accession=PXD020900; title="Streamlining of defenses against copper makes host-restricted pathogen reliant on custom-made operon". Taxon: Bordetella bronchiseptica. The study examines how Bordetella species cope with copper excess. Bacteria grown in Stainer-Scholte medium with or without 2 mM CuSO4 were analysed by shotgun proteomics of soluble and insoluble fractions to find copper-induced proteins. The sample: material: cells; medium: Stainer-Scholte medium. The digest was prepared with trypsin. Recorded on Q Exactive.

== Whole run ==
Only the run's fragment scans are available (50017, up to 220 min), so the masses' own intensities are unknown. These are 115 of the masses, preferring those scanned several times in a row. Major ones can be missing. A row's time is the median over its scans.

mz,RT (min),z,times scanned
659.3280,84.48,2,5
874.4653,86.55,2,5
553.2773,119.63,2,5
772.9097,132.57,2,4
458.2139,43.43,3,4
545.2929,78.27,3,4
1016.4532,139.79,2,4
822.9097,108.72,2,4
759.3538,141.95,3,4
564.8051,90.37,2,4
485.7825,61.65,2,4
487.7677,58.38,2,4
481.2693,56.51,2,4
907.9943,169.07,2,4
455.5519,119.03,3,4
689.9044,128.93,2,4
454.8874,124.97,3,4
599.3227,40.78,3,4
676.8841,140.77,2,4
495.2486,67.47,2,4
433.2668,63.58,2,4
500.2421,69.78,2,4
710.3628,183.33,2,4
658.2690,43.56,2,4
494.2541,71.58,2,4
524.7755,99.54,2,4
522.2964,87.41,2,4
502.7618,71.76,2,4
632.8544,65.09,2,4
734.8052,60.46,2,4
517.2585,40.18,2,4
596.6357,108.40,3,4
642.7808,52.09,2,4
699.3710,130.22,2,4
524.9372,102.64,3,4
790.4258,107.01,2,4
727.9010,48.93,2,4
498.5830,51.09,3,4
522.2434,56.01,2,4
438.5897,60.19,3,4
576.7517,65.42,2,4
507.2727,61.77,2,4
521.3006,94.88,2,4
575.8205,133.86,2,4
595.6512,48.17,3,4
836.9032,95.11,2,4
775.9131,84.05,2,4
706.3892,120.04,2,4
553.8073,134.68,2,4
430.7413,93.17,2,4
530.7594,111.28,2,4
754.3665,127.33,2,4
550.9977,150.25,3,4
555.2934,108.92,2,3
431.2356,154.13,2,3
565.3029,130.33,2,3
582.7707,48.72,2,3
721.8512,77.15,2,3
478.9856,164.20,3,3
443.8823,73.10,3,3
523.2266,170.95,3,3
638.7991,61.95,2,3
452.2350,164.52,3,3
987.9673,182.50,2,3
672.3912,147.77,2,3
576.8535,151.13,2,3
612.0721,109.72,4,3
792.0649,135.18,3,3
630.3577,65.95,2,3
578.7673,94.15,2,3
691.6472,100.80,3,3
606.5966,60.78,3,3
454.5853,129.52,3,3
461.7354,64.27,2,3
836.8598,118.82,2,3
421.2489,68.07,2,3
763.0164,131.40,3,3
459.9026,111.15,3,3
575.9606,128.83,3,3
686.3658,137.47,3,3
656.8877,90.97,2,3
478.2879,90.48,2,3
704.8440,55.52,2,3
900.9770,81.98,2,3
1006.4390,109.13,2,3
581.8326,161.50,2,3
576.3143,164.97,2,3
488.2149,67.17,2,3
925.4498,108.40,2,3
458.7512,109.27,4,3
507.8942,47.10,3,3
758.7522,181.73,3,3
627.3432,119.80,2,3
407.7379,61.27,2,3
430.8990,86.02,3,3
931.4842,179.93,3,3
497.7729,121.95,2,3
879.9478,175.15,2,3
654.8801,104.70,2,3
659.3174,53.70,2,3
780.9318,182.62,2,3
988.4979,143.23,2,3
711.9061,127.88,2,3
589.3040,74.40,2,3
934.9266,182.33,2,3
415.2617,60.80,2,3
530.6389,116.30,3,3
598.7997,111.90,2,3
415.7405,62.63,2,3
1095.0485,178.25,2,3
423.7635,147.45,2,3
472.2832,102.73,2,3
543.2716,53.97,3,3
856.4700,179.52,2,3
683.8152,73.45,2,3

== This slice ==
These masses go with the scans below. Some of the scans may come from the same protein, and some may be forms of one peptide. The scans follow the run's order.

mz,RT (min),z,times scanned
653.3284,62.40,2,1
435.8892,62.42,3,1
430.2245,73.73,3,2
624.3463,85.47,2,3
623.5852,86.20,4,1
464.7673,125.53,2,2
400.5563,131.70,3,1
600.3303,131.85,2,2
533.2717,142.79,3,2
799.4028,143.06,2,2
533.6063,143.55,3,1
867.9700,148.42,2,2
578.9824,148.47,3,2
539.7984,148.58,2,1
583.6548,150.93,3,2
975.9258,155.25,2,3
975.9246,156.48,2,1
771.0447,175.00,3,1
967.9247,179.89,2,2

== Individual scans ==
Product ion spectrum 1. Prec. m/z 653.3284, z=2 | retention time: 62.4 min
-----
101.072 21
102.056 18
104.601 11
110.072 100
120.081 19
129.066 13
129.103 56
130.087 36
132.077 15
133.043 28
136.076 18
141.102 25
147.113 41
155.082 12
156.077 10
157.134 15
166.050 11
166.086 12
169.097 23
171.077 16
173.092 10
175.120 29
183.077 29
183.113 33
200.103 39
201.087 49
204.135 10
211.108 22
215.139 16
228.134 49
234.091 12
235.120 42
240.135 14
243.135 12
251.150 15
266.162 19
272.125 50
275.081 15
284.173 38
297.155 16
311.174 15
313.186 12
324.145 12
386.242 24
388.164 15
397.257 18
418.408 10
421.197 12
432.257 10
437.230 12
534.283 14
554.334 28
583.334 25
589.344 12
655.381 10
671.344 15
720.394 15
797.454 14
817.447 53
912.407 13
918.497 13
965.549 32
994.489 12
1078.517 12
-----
Sequence: LNC(cam)TPHWLHK, probability 99%
Source protein: Bifunctional protein PutA (putA, A0A0H3LL36)
Labelled peaks: 147.11 [y1], 284.17 [y2], 397.26 [y3], 583.33 [y4], 720.39 [y5], 817.45 [y6], 918.50 [y7], 1078.52 [y8], 228.13 [b2], 388.16 [b3], 129.10 [y1-H2O], 130.09 [y1-NH3], 266.16 [y2-H2O], 211.11 [b2-NH3], 421.20 [internal-PHW], 437.23 [internal-HWL], 534.28 [internal-PHWL], 671.34 [internal-PHWLH], 110.07 [immonium H], 133.04 [immonium C(cam)]

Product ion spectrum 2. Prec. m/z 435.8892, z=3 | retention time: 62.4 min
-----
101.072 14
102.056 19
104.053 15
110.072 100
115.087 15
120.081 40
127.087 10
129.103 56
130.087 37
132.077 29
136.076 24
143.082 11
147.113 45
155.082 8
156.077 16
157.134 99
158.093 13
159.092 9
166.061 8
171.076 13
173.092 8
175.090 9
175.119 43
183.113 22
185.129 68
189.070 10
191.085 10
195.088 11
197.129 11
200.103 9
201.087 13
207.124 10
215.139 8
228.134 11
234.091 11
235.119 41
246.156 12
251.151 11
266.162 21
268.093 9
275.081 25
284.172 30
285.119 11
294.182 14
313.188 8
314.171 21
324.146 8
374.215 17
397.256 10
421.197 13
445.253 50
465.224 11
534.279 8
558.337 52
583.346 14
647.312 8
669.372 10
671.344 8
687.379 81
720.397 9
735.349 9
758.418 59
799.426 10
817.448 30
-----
Same neutral mass as scan 1, in a different charge state and at about the same time. Shared peaks include that scan's b2, y1, y2, y3, y5 and y6.
Sequence: LNC(cam)TPHWLHK, probability 99%
Source protein: Bifunctional protein PutA (putA, A0A0H3LL36)
Labelled peaks: 147.11 [y1], 284.17 [y2], 397.26 [y3], 720.40 [y5], 817.45 [y6], 228.13 [b2], 129.10 [y1-H2O], 130.09 [y1-NH3], 266.16 [y2-H2O], 421.20 [internal-PHW], 534.28 [internal-PHWL], 671.34 [internal-PHWLH], 110.07 [immonium H], 159.09 [immonium W]
Looks chimeric with: LAELAQAR/2 at m/z 436.25, with 175.12 [y1], 185.13 [b2], 246.16 [y2], 314.17 [b3], 374.22 [y3], 445.25 [y4], 558.34 [y5], 687.38 [y6], 758.42 [y7]

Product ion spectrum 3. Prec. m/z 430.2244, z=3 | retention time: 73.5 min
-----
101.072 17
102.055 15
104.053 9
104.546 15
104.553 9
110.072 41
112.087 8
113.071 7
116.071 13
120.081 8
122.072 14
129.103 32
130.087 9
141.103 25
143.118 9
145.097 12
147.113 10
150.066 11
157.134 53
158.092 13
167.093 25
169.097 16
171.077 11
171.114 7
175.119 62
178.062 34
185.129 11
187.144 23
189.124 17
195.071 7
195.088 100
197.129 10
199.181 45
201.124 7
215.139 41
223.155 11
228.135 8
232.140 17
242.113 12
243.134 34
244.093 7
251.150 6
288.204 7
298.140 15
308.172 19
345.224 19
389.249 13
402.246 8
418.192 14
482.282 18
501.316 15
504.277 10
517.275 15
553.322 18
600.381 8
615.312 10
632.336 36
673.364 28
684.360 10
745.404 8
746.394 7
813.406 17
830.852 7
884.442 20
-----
Sequence: GHLPAEMAHLGR, probability 99%
Source protein: Bifunctional protein PutA (putA, A0A0H3LL36)
Labelled peaks: 175.12 [y1], 232.14 [y2], 345.22 [y3], 482.28 [y4], 553.32 [y5], 684.36 [y6], 813.41 [y7], 884.44 [y8], 195.09 [b2], 308.17 [b3], 158.09 [y1-NH3], 167.09 [a2], 298.14 [internal-PAE], 102.06 [immonium E], 104.05 [immonium M], 110.07 [immonium H], 112.09 [immonium R-NH3]

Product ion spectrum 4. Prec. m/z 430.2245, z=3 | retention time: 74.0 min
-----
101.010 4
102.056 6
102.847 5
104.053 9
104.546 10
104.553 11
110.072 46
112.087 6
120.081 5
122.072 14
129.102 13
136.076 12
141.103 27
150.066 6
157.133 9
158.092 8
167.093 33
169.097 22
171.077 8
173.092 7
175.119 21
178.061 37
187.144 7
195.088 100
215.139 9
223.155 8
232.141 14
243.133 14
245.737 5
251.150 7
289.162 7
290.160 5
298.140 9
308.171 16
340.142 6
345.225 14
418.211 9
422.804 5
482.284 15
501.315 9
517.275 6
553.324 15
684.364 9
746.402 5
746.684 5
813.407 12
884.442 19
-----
Same precursor as scan 3. The peaks in common include that scan's y1, y2, y3, y4, y5, y6, y7 and y8.
Sequence: GHLPAEMAHLGR, probability 99%
Source protein: Bifunctional protein PutA (putA, A0A0H3LL36)
Labelled peaks: 175.12 [y1], 232.14 [y2], 345.23 [y3], 482.28 [y4], 553.32 [y5], 684.36 [y6], 813.41 [y7], 884.44 [y8], 195.09 [b2], 308.17 [b3], 158.09 [y1-NH3], 290.16 [b3-H2O], 167.09 [a2], 141.10 [internal-PA-CO], 169.10 [internal-PA], 223.16 [internal-HL-CO], 251.15 [internal-HL], 298.14 [internal-PAE], 340.14 [internal-MAH], 102.06 [immonium E], 104.05 [immonium M], 110.07 [immonium H], 112.09 [immonium R-NH3]

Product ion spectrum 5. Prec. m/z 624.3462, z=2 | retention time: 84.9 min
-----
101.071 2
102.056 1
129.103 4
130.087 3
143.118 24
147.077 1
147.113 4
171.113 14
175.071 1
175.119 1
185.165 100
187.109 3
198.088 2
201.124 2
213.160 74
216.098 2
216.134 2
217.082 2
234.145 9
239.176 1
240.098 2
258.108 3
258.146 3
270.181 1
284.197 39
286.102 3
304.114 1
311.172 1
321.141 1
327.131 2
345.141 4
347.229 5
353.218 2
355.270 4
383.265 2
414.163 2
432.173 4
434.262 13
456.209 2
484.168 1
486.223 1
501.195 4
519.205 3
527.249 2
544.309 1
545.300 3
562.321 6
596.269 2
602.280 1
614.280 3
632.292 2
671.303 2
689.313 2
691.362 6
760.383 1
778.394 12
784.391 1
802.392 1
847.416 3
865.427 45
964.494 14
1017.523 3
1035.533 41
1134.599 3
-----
Sequence: LVAVSSEQSLSK, probability 99%
Source protein: Bifunctional protein PutA (putA, A0A0H3LL36)
Labelled peaks: 147.11 [y1], 234.15 [y2], 347.23 [y3], 434.26 [y4], 562.32 [y5], 691.36 [y6], 778.39 [y7], 865.43 [y8], 964.49 [y9], 1035.53 [y10], 1134.60 [y11], 213.16 [b2], 284.20 [b3], 383.27 [b4], 129.10 [y1-H2O], 130.09 [y1-NH3], 216.13 [y2-H2O], 544.31 [y5-H2O], 760.38 [y7-H2O], 847.42 [y8-H2O], 1017.52 [y10-H2O], 185.17 [a2], 355.27 [a4], 143.12 [internal-VA-CO], 147.08 [internal-SS-CO], 171.11 [internal-VA], 175.07 [internal-SS], 187.11 [internal-VS], 198.09 [internal-QS-H2O], 201.12 [internal-SL], 216.10 [internal-QS], 217.08 [internal-SE], 240.10 [internal-EQ-H2O], 258.11 [internal-EQ], 258.15 [internal-AVS], 270.18 [internal-VAV], 286.10 [internal-SSE-H2O], 304.11 [internal-SSE], 327.13 [internal-SEQ-H2O], 345.14 [internal-SEQ], 432.17 [internal-SSEQ], 101.07 [immonium Q], 102.06 [immonium E]

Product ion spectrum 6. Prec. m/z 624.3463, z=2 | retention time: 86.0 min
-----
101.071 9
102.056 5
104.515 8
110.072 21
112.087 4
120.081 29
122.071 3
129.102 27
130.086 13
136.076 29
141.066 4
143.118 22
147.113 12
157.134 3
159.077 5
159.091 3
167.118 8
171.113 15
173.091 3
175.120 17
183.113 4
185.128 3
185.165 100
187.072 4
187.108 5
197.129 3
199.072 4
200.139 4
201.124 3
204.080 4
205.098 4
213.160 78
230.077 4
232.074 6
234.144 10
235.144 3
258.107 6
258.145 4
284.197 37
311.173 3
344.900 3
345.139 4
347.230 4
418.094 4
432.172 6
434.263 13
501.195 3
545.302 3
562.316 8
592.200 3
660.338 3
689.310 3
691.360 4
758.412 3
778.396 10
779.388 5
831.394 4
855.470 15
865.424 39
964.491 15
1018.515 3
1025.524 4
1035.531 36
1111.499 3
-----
Same precursor as scan 5. The peaks in common include that scan's y3, y4, y5, y6, y7, y8, y9 and y10.
Sequence: LVAVSSEQSLSK, probability 99%
Source protein: Bifunctional protein PutA (putA, A0A0H3LL36)
Labelled peaks: 147.11 [y1], 234.14 [y2], 347.23 [y3], 434.26 [y4], 562.32 [y5], 691.36 [y6], 778.40 [y7], 865.42 [y8], 964.49 [y9], 1035.53 [y10], 213.16 [b2], 284.20 [b3], 129.10 [y1-H2O], 130.09 [y1-NH3], 545.30 [y5-NH3], 1018.52 [y10-NH3], 185.17 [a2], 143.12 [internal-VA-CO], 171.11 [internal-VA], 183.11 [internal-SL-H2O], 187.11 [internal-VS], 201.12 [internal-SL], 258.11 [internal-EQ], 258.15 [internal-AVS], 345.14 [internal-SEQ], 432.17 [internal-SSEQ], 101.07 [immonium Q], 102.06 [immonium E]

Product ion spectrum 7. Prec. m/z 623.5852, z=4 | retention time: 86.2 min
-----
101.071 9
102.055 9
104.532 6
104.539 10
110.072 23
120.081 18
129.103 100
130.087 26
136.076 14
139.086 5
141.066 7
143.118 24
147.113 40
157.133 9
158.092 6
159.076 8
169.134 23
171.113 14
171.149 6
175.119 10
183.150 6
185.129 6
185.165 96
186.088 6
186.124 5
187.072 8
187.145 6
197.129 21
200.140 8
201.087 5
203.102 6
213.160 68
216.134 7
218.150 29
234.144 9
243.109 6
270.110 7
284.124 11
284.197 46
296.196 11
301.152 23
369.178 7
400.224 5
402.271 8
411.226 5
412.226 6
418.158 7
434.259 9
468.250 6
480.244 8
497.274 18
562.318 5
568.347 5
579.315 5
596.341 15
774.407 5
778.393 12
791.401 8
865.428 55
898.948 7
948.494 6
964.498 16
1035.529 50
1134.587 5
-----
Against scan 6, the neutral mass is about 1243.63 Da heavier. Recurring here: scan 6's y1, y2, y4, y5, y7, y8, y9 and y10.
Sequence: NAATWGLMITGKLVAVSSEQSLSK, probability 90%
Source protein: Bifunctional protein PutA (putA, A0A0H3LL36)
Labelled peaks: 147.11 [y1], 234.14 [y2], 434.26 [y4], 562.32 [y5], 778.39 [y7], 865.43 [y8], 964.50 [y9], 1035.53 [y10], 1134.59 [y11], 186.09 [b2], 129.10 [y1-H2O], 130.09 [y1-NH3], 216.13 [y2-H2O], 158.09 [a2], 284.20 [internal-LVA], 101.07 [immonium Q], 102.06 [immonium E]

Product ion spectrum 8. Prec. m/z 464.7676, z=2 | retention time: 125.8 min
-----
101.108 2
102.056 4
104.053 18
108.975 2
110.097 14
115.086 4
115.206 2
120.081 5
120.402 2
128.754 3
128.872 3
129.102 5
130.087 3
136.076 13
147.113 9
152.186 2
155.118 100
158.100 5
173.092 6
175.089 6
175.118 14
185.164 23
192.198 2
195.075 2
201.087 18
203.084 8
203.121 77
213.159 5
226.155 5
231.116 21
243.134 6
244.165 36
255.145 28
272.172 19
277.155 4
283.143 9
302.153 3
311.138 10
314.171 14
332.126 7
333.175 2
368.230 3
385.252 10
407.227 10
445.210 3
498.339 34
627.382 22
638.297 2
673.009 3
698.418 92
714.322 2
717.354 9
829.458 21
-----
Sequence: VMAELLPR, probability 99%
Source protein: Bifunctional protein PutA (putA, A0A0H3LL36)
Labelled peaks: 175.12 [y1], 272.17 [y2], 385.25 [y3], 498.34 [y4], 627.38 [y5], 698.42 [y6], 829.46 [y7], 231.12 [b2], 302.15 [b3], 255.15 [y2-NH3], 368.23 [y3-NH3], 203.12 [a2], 173.09 [internal-AE-CO], 175.09 [internal-MA-CO], 201.09 [internal-AE], 203.08 [internal-MA], 243.13 [internal-EL], 314.17 [internal-AEL], 332.13 [internal-MAE], 445.21 [internal-MAEL], 102.06 [immonium E], 104.05 [immonium M]

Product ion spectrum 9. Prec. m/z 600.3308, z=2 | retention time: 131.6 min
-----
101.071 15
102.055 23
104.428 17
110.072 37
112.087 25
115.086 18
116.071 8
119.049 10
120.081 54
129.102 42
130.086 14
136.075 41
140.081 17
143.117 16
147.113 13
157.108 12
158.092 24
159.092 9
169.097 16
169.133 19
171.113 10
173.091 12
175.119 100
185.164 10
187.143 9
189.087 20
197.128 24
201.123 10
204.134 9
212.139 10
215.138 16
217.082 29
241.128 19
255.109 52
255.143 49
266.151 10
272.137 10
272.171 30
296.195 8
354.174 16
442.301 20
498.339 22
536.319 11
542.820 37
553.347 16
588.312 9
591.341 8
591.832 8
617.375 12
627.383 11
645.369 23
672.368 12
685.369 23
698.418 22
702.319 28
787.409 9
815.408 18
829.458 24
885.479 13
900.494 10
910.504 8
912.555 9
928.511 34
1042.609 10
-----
Compared with scan 8, this peptide measures about 271.13 Da heavier. The peaks in common include scan 8's y1, y2, y4, y5, y6 and y7.
Sequence: DRVMAELLPR, probability 99%
Source protein: Bifunctional protein PutA (putA, A0A0H3LL36)
Labelled peaks: 175.12 [y1], 272.17 [y2], 498.34 [y4], 627.38 [y5], 698.42 [y6], 829.46 [y7], 542.82 [y9++], 272.14 [b2], 702.32 [b6], 815.41 [b7], 157.11 [y1-H2O], 158.09 [y1-NH3], 255.14 [y2-NH3], 255.11 [b2-NH3], 354.17 [b3-NH3], 787.41 [a7], 102.06 [immonium E], 112.09 [immonium R-NH3]

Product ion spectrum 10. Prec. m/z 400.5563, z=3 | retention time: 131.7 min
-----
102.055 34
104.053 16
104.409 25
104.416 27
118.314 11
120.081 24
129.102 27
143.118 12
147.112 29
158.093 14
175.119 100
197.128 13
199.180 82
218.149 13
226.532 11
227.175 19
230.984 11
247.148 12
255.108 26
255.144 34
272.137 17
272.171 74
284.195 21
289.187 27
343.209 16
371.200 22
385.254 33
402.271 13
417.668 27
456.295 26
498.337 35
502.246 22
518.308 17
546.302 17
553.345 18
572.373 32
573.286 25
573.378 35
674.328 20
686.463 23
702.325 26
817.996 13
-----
The same neutral mass as scan 9, at another charge and at about the same time. Shared peaks include that scan's b2, b6, y1, y2 and y4.
Sequence: DRVMAELLPR, probability 99%
Source protein: Bifunctional protein PutA (putA, A0A0H3LL36)
Labelled peaks: 175.12 [y1], 272.17 [y2], 385.25 [y3], 498.34 [y4], 272.14 [b2], 371.20 [b3], 502.25 [b4], 573.29 [b5], 702.33 [b6], 158.09 [y1-NH3], 255.14 [y2-NH3], 255.11 [b2-NH3], 343.21 [a3], 674.33 [a6], 199.18 [internal-LL-CO], 227.18 [internal-LL], 102.06 [immonium E], 104.05 [immonium M]

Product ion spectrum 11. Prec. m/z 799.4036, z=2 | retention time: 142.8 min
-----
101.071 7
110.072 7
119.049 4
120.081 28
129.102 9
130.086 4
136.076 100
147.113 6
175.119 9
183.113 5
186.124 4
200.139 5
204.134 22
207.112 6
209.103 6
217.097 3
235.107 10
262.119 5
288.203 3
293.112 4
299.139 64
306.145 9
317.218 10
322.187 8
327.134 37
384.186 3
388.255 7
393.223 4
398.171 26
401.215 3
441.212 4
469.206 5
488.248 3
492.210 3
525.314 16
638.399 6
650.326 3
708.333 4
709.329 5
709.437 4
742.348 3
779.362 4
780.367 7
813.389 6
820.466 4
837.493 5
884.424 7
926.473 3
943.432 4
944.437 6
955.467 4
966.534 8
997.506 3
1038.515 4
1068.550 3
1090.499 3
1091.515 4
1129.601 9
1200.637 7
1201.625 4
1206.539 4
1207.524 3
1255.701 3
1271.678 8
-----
Sequence: YYAAYEQAIHAIGK, probability 99%
Source protein: Bifunctional protein PutA (putA, A0A0H3LL36)
Labelled peaks: 147.11 [y1], 204.13 [y2], 317.22 [y3], 388.26 [y4], 525.31 [y5], 638.40 [y6], 709.44 [y7], 837.49 [y8], 966.53 [y9], 1129.60 [y10], 1200.64 [y11], 1271.68 [y12], 327.13 [b2], 398.17 [b3], 469.21 [b4], 129.10 [y1-H2O], 130.09 [y1-NH3], 186.12 [y2-H2O], 820.47 [y8-NH3], 299.14 [a2], 441.21 [a4], 207.11 [internal-YA-CO], 209.10 [internal-HA], 235.11 [internal-YA], 293.11 [internal-YE], 306.15 [internal-YAA], 322.19 [internal-AIH], 393.22 [internal-AIHA], 492.21 [internal-AYEQ], 101.07 [immonium Q], 110.07 [immonium H], 136.08 [immonium Y]

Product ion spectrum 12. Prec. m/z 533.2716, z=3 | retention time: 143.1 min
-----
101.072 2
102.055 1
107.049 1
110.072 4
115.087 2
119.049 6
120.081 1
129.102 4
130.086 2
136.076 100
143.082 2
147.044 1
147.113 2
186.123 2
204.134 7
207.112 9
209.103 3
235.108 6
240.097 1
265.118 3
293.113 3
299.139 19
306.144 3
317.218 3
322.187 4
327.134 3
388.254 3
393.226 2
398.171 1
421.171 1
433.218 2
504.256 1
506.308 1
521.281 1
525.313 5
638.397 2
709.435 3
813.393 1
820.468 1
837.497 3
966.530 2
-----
The same neutral mass as scan 11, in a different charge state and at about the same time. Shared peaks include scan 11's y2, y3, y4, y5, y6, y7, y8 and y9.
Sequence: YYAAYEQAIHAIGK, probability 99%
Source protein: Bifunctional protein PutA (putA, A0A0H3LL36)
Labelled peaks: 147.11 [y1], 204.13 [y2], 317.22 [y3], 388.25 [y4], 525.31 [y5], 638.40 [y6], 709.44 [y7], 837.50 [y8], 966.53 [y9], 327.13 [b2], 398.17 [b3], 129.10 [y1-H2O], 130.09 [y1-NH3], 186.12 [y2-H2O], 820.47 [y8-NH3], 299.14 [a2], 115.09 [internal-AA-CO], 143.08 [internal-AA], 207.11 [internal-YA-CO], 209.10 [internal-HA], 235.11 [internal-YA], 265.12 [internal-YE-CO], 293.11 [internal-YE], 306.14 [internal-YAA], 322.19 [internal-AIH], 393.23 [internal-AIHA], 421.17 [internal-YEQ], 101.07 [immonium Q], 102.06 [immonium E], 110.07 [immonium H], 136.08 [immonium Y]

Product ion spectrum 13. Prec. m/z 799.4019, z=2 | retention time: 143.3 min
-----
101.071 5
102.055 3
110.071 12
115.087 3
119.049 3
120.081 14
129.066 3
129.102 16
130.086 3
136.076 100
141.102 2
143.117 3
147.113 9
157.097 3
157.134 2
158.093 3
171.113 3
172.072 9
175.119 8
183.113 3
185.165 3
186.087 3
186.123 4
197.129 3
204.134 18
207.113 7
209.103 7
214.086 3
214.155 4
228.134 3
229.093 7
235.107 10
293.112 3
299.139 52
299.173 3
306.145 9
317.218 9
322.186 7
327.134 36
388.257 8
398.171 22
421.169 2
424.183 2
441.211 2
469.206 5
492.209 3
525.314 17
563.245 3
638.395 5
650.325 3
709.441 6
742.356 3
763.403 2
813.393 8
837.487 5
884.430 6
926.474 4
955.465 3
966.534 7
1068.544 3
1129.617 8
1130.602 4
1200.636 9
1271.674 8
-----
Same precursor as scan 11. Shared peaks include scan 11's y4, y5, y6, y7, y8, y9, y11 and y12.
Sequence: YYAAYEQAIHAIGK, probability 99%
Source protein: Bifunctional protein PutA (putA, A0A0H3LL36)
Labelled peaks: 147.11 [y1], 204.13 [y2], 317.22 [y3], 388.26 [y4], 525.31 [y5], 638.40 [y6], 709.44 [y7], 837.49 [y8], 966.53 [y9], 1200.64 [y11], 1271.67 [y12], 327.13 [b2], 398.17 [b3], 469.21 [b4], 129.10 [y1-H2O], 130.09 [y1-NH3], 186.12 [y2-H2O], 299.14 [a2], 441.21 [a4], 143.12 [internal-IG-CO], 171.11 [internal-IG], 207.11 [internal-YA-CO], 209.10 [internal-HA], 235.11 [internal-YA], 293.11 [internal-YE], 306.15 [internal-YAA], 322.19 [internal-AIH], 421.17 [internal-YEQ], 492.21 [internal-AYEQ], 101.07 [immonium Q], 102.06 [immonium E], 110.07 [immonium H], 136.08 [immonium Y]

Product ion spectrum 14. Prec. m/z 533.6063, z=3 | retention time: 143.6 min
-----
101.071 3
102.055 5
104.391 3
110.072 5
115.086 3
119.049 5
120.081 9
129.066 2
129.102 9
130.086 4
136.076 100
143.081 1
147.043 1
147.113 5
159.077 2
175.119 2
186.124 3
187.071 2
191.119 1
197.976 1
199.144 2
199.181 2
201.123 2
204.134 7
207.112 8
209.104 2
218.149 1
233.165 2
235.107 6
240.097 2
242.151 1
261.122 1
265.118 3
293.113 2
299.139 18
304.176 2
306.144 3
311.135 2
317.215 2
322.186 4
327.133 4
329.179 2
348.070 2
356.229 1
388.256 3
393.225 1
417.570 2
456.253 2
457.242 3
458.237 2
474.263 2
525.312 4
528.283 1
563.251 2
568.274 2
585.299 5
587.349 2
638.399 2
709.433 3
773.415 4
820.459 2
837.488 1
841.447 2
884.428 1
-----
Sequence: YYAAYEQAIHAIGK picked at isotope +1, probability 99%
Source protein: Bifunctional protein PutA (putA, A0A0H3LL36)
Labelled peaks: 147.11 [y1], 204.13 [y2], 317.22 [y3], 388.26 [y4], 525.31 [y5], 638.40 [y6], 709.43 [y7], 837.49 [y8], 327.13 [b2], 129.10 [y1-H2O], 130.09 [y1-NH3], 186.12 [y2-H2O], 820.46 [y8-NH3], 299.14 [a2], 115.09 [internal-AA-CO], 143.08 [internal-AA], 207.11 [internal-YA-CO], 209.10 [internal-HA], 235.11 [internal-YA], 242.15 [internal-AIG], 265.12 [internal-YE-CO], 293.11 [internal-YE], 306.14 [internal-YAA], 322.19 [internal-AIH], 393.23 [internal-AIHA], 101.07 [immonium Q], 102.06 [immonium E], 110.07 [immonium H], 136.08 [immonium Y]

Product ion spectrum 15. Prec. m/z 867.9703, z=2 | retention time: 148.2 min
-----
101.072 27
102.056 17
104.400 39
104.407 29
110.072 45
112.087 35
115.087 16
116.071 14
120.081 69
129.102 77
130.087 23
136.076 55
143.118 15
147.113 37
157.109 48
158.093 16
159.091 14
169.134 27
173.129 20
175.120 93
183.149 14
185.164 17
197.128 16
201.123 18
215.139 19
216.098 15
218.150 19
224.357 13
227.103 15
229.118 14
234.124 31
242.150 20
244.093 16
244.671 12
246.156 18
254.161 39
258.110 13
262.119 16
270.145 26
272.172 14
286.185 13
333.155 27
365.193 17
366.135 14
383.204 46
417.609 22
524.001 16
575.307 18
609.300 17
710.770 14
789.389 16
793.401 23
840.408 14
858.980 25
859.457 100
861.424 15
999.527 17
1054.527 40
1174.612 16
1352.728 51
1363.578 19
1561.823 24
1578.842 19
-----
Sequence: RPEPEC(cam)VPLLLGQAR, probability 90%
Source protein: Bifunctional protein PutA (putA, A0A0H3LL36)
Labelled peaks: 175.12 [y1], 246.16 [y2], 1352.73 [y12], 1578.84 [y14], 254.16 [b2], 383.20 [b3], 609.30 [b5], 157.11 [y1-H2O], 158.09 [y1-NH3], 1561.82 [y14-NH3], 365.19 [b3-H2O], 1174.61 [b10-NH3], 858.98 [prec-H2O++], 859.46 [prec-NH3++], 101.07 [immonium Q], 102.06 [immonium E], 112.09 [immonium R-NH3]

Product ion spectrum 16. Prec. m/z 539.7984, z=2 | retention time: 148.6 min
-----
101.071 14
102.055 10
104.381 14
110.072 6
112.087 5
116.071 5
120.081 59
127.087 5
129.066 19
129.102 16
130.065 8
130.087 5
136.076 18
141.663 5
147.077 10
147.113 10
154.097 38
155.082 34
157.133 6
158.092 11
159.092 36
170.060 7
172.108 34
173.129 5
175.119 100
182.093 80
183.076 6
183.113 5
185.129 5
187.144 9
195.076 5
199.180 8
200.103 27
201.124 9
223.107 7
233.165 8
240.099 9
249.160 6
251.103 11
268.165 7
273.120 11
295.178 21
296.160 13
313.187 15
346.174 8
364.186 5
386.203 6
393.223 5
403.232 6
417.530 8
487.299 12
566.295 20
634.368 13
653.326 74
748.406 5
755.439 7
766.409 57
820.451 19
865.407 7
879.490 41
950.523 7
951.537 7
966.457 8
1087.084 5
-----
Sequence: QAILSYLDR, probability 99%
Source protein: Bifunctional protein PutA (putA, A0A0H3LL36)
Labelled peaks: 175.12 [y1], 403.23 [y3], 566.30 [y4], 653.33 [y5], 766.41 [y6], 879.49 [y7], 950.52 [y8], 200.10 [b2], 313.19 [b3], 158.09 [y1-NH3], 273.12 [y2-NH3], 386.20 [y3-NH3], 748.41 [y6-H2O], 182.09 [b2-H2O], 183.08 [b2-NH3], 295.18 [b3-H2O], 296.16 [b3-NH3], 101.07 [a1], 172.11 [a2], 157.13 [internal-AI-CO], 173.13 [internal-LS-CO], 183.11 [internal-LS-H2O], 185.13 [internal-AI], 201.12 [internal-LS], 223.11 [internal-SY-CO], 251.10 [internal-SY], 346.17 [internal-LSY-H2O], 364.19 [internal-LSY], 112.09 [immonium R-NH3], 136.08 [immonium Y]

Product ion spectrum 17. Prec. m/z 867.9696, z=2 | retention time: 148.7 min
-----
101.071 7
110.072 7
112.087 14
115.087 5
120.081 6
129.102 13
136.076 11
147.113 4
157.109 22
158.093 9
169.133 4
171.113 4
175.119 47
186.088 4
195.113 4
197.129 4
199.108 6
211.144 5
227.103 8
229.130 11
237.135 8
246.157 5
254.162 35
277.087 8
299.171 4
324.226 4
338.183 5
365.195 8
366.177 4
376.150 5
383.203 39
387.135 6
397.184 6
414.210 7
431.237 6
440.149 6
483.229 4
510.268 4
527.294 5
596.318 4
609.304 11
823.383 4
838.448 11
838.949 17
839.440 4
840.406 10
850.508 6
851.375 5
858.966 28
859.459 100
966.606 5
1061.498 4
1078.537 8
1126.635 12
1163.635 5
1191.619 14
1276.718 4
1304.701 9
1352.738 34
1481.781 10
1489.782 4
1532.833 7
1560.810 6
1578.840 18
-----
Same precursor as scan 15. Shared peaks include scan 15's b2, b3, b5, y1, y2, y12 and y14.
Sequence: RPEPEC(cam)VPLLLGQAR, probability 99%
Source protein: Bifunctional protein PutA (putA, A0A0H3LL36)
Labelled peaks: 175.12 [y1], 246.16 [y2], 431.24 [y4], 966.61 [y9], 1126.64 [y10], 1352.74 [y12], 1481.78 [y13], 1578.84 [y14], 254.16 [b2], 383.20 [b3], 609.30 [b5], 483.23 [b8++], 1078.54 [b9], 1191.62 [b10], 596.32 [b10++], 1304.70 [b11], 1489.78 [b13], 1560.81 [b14], 157.11 [y1-H2O], 158.09 [y1-NH3], 229.13 [y2-NH3], 414.21 [y4-NH3], 527.29 [y5-NH3], 850.51 [y8-NH3], 237.14 [b2-NH3], 365.20 [b3-H2O], 366.18 [b3-NH3], 851.38 [b7-NH3], 1061.50 [b9-NH3], 1276.72 [a11], 1532.83 [a14], 858.97 [prec-H2O++], 859.46 [prec-NH3++], 169.13 [internal-VP-CO], 171.11 [internal-LG], 186.09 [internal-GQ], 197.13 [internal-VP], 199.11 [internal-PE-CO], 211.14 [internal-PL], 227.10 [internal-PE], 299.17 [internal-LGQ], 324.23 [internal-PLL], 387.14 [internal-PEC(cam)], 101.07 [immonium Q], 112.09 [immonium R-NH3]

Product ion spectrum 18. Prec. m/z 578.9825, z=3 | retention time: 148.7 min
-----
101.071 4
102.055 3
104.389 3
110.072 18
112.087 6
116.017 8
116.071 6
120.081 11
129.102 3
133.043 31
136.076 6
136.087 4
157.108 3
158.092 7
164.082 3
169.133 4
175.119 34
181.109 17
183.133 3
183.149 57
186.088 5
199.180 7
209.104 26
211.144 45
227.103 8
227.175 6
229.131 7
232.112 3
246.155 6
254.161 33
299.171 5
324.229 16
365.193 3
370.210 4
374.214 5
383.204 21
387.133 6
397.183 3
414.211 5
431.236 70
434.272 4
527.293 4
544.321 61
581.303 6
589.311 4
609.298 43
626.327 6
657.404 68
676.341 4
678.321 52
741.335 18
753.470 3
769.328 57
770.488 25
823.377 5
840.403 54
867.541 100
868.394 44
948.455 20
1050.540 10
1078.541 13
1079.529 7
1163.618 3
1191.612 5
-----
The same neutral mass as scan 15, in a different charge state. The peaks in common include that scan's b2, b3, b5, y1 and y2.
Sequence: RPEPEC(cam)VPLLLGQAR, probability 99%
Source protein: Bifunctional protein PutA (putA, A0A0H3LL36)
Labelled peaks: 175.12 [y1], 246.16 [y2], 374.21 [y3], 431.24 [y4], 544.32 [y5], 657.40 [y6], 770.49 [y7], 867.54 [y8], 434.27 [y8++], 254.16 [b2], 383.20 [b3], 609.30 [b5], 769.33 [b6], 868.39 [b7], 1078.54 [b9], 1191.61 [b10], 157.11 [y1-H2O], 158.09 [y1-NH3], 229.13 [y2-NH3], 414.21 [y4-NH3], 527.29 [y5-NH3], 365.19 [b3-H2O], 581.30 [a5], 741.34 [a6], 840.40 [a7], 1050.54 [a9], 1163.62 [a10], 183.15 [internal-PL-CO], 186.09 [internal-GQ], 199.18 [internal-LL-CO], 211.14 [internal-PL], 227.10 [internal-PE], 227.18 [internal-LL], 299.17 [internal-LGQ], 324.23 [internal-PLL], 370.21 [internal-LGQA], 387.13 [internal-PEC(cam)], 101.07 [immonium Q], 102.06 [immonium E], 112.09 [immonium R-NH3], 133.04 [immonium C(cam)]

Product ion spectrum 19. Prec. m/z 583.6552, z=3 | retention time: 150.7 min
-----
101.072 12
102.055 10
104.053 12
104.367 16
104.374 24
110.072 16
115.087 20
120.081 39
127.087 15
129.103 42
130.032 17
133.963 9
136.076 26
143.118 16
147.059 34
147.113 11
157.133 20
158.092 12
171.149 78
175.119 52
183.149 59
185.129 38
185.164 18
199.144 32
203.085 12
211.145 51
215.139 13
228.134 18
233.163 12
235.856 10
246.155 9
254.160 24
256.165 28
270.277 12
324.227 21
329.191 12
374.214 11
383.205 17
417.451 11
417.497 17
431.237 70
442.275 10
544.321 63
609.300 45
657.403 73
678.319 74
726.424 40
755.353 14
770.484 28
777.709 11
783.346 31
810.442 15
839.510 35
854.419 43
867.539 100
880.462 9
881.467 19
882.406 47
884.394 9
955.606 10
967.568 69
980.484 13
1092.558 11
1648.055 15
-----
Compared with scan 15, this peptide measures about 14.02 Da heavier. Shared peaks include that scan's b2, b3, b5, y1 and y2.
Sequence: RPEPEC(pam)VPLLLGQAR, probability 90%
Source protein: Bifunctional protein PutA (putA, A0A0H3LL36)
Labelled peaks: 175.12 [y1], 246.16 [y2], 374.21 [y3], 431.24 [y4], 544.32 [y5], 657.40 [y6], 770.48 [y7], 867.54 [y8], 254.16 [b2], 383.21 [b3], 609.30 [b5], 783.35 [b6], 882.41 [b7], 1092.56 [b9], 158.09 [y1-NH3], 755.35 [a6], 854.42 [a7], 324.23 [internal-PLL], 101.07 [immonium Q], 102.06 [immonium E]

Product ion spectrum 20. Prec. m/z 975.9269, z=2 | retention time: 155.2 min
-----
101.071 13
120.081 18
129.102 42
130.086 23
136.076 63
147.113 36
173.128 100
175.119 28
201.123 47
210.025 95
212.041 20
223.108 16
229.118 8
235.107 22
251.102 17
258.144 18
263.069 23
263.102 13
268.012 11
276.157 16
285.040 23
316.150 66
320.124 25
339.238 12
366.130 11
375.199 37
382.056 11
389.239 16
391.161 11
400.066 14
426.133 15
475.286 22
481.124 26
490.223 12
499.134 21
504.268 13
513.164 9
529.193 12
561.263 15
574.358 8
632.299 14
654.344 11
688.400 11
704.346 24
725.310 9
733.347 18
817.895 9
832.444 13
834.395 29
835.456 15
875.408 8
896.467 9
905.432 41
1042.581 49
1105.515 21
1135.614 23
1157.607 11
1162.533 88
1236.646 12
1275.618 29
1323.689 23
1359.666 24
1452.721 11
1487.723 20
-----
Sequence: YSYDM(ox)LGEAATTAADAER, probability 99%
Source protein: Bifunctional protein PutA (putA, A0A0H3LL36)
Labelled peaks: 175.12 [y1], 375.20 [y3], 490.22 [y4], 561.26 [y5], 632.30 [y6], 733.35 [y7], 834.40 [y8], 905.43 [y9], 1105.52 [y11], 1162.53 [y12], 1275.62 [y13], 251.10 [b2], 529.19 [b4], 725.31 [b6-CH4SO], 223.11 [a2], 366.13 [internal-SYD], 426.13 [internal-YDM(ox)], 513.16 [internal-SYDM(ox)], 136.08 [immonium Y]
Looks chimeric with: TVDFGASDDPLKAEDLEK/2 at m/z 975.47, with 147.11 [y1], 201.12 [b2], 276.16 [y2], 316.15 [b3], 389.24 [y3], 504.27 [y4], 704.35 [y6], 832.44 [y7], 1042.58 [y9], 1157.61 [y10], 1359.67 [y12], 1487.72 [y14]

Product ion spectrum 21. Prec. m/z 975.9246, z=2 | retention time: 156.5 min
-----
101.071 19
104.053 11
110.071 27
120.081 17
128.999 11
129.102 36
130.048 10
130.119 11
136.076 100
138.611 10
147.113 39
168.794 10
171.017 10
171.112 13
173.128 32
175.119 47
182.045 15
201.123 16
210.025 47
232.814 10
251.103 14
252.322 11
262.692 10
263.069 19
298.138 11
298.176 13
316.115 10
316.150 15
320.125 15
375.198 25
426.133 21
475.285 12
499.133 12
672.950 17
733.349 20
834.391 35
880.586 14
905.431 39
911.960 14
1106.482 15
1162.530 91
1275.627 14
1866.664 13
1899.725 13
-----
The same precursor as scan 20. The peaks in common include scan 20's b2, y1, y3, y7, y8, y9, y12 and y13.
Sequence: YSYDM(ox)LGEAATTAADAER, probability 90%
Source protein: Bifunctional protein PutA (putA, A0A0H3LL36)
Labelled peaks: 175.12 [y1], 375.20 [y3], 733.35 [y7], 834.39 [y8], 905.43 [y9], 1162.53 [y12], 1275.63 [y13], 251.10 [b2], 171.11 [internal-LG], 263.07 [internal-DM(ox)], 316.12 [internal-DAE], 426.13 [internal-YDM(ox)], 104.05 [immonium M], 136.08 [immonium Y]

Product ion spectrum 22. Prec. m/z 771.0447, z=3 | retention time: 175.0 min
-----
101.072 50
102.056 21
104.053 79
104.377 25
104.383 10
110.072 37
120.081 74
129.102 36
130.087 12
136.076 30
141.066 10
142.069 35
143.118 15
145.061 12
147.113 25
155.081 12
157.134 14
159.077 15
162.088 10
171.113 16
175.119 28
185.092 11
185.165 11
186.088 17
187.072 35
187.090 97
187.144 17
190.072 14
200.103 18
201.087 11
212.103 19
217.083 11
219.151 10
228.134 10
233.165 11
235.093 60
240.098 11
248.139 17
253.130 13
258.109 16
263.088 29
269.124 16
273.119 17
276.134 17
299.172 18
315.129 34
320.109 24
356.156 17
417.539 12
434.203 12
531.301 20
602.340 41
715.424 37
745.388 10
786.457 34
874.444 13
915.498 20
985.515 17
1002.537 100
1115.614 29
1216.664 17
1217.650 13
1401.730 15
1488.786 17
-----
Sequence: MMGEQFVSGQTISEALANNRK, probability 99%
Source protein: Bifunctional protein PutA (putA, A0A0H3LL36)
Labelled peaks: 147.11 [y1], 531.30 [y4], 602.34 [y5], 715.42 [y6], 786.46 [y7], 915.50 [y8], 1002.54 [y9], 1115.61 [y10], 1216.66 [y11], 1401.73 [y13], 1488.79 [y14], 263.09 [b2], 320.11 [b3], 129.10 [y1-H2O], 130.09 [y1-NH3], 985.52 [y9-NH3], 235.09 [a2], 145.06 [internal-SG], 159.08 [internal-GE-CO], 186.09 [internal-GQ], 187.07 [internal-GE], 201.09 [internal-EA], 217.08 [internal-SE], 240.10 [internal-EQ-H2O], 248.14 [internal-QF-CO], 258.11 [internal-EQ], 273.12 [internal-SGQ], 276.13 [internal-QF], 299.17 [internal-LAN], 315.13 [internal-GEQ], 101.07 [immonium Q], 102.06 [immonium E], 104.05 [immonium M], 120.08 [immonium F]

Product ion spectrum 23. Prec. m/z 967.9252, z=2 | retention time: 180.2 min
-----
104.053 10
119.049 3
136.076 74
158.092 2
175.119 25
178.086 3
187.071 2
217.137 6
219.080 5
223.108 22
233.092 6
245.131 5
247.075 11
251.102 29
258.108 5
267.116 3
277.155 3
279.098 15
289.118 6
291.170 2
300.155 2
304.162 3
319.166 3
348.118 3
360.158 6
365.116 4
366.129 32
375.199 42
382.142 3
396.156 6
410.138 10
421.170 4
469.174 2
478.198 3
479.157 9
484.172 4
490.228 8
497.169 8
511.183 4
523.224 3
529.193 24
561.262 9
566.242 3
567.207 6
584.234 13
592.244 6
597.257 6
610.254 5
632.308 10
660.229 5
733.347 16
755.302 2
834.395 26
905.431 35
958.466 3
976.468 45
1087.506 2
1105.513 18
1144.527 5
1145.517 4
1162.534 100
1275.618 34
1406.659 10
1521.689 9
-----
Compared with scan 21, this peptide measures about 16.00 Da lighter. Recurring here: scan 21's b2, y1, y3, y7, y8, y9, y12 and y13.
Sequence: YSYDMLGEAATTAADAER, probability 99%
Source protein: Bifunctional protein PutA (putA, A0A0H3LL36)
Labelled peaks: 175.12 [y1], 304.16 [y2], 375.20 [y3], 490.23 [y4], 561.26 [y5], 733.35 [y7], 834.40 [y8], 905.43 [y9], 976.47 [y10], 1105.51 [y11], 1162.53 [y12], 1275.62 [y13], 1406.66 [y14], 1521.69 [y15], 251.10 [b2], 529.19 [b4], 660.23 [b5], 158.09 [y1-NH3], 958.47 [y10-H2O], 1087.51 [y11-H2O], 1144.53 [y12-H2O], 1145.52 [y12-NH3], 233.09 [b2-H2O], 396.16 [b3-H2O], 511.18 [b4-H2O], 755.30 [b6-H2O], 223.11 [a2], 187.07 [internal-GE], 217.14 [internal-ML-CO], 219.08 [internal-DM-CO], 245.13 [internal-ML], 247.08 [internal-DM], 258.11 [internal-GEA], 279.10 [internal-YD], 300.16 [internal-LGE], 348.12 [internal-SYD-H2O], 360.16 [internal-DML], 366.13 [internal-SYD], 410.14 [internal-YDM], 497.17 [internal-SYDM], 523.22 [internal-YDML], 104.05 [immonium M], 136.08 [immonium Y]

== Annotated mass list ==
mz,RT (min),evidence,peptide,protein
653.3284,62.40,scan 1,LNC(cam)TPHWLHK,putA
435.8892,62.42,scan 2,LNC(cam)TPHWLHK,putA
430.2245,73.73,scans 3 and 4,GHLPAEMAHLGR,putA
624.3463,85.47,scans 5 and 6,LVAVSSEQSLSK,putA
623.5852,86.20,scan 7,NAATWGLMITGKLVAVSSEQSLSK,putA
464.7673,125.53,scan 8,VMAELLPR,putA
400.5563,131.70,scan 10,DRVMAELLPR,putA
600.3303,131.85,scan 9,DRVMAELLPR,putA
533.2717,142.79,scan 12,YYAAYEQAIHAIGK,putA
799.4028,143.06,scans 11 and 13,YYAAYEQAIHAIGK,putA
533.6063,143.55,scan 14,YYAAYEQAIHAIGK picked at isotope +1,putA
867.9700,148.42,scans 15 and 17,RPEPEC(cam)VPLLLGQAR,putA
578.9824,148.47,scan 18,RPEPEC(cam)VPLLLGQAR,putA
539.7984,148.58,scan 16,QAILSYLDR,putA
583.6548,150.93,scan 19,RPEPEC(pam)VPLLLGQAR,putA
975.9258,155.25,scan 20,YSYDM(ox)LGEAATTAADAER,putA
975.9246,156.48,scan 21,YSYDM(ox)LGEAATTAADAER,putA
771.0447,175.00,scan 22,MMGEQFVSGQTISEALANNRK,putA
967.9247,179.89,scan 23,YSYDMLGEAATTAADAER,putA

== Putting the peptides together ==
- Scans 1, 2, 3, 4, 5, 6, 7, 8, 9, 10, 11, 12, 13, 14, 15, 16, 17, 18, 19, 20, 21, 22 and 23: 11 peptides of Bifunctional protein PutA (putA, A0A0H3LL36). These scans cover residues 25-43, 47-58, 100-114, 200-223, 247-267, 275-306 and 336-345 of its 1273 residues.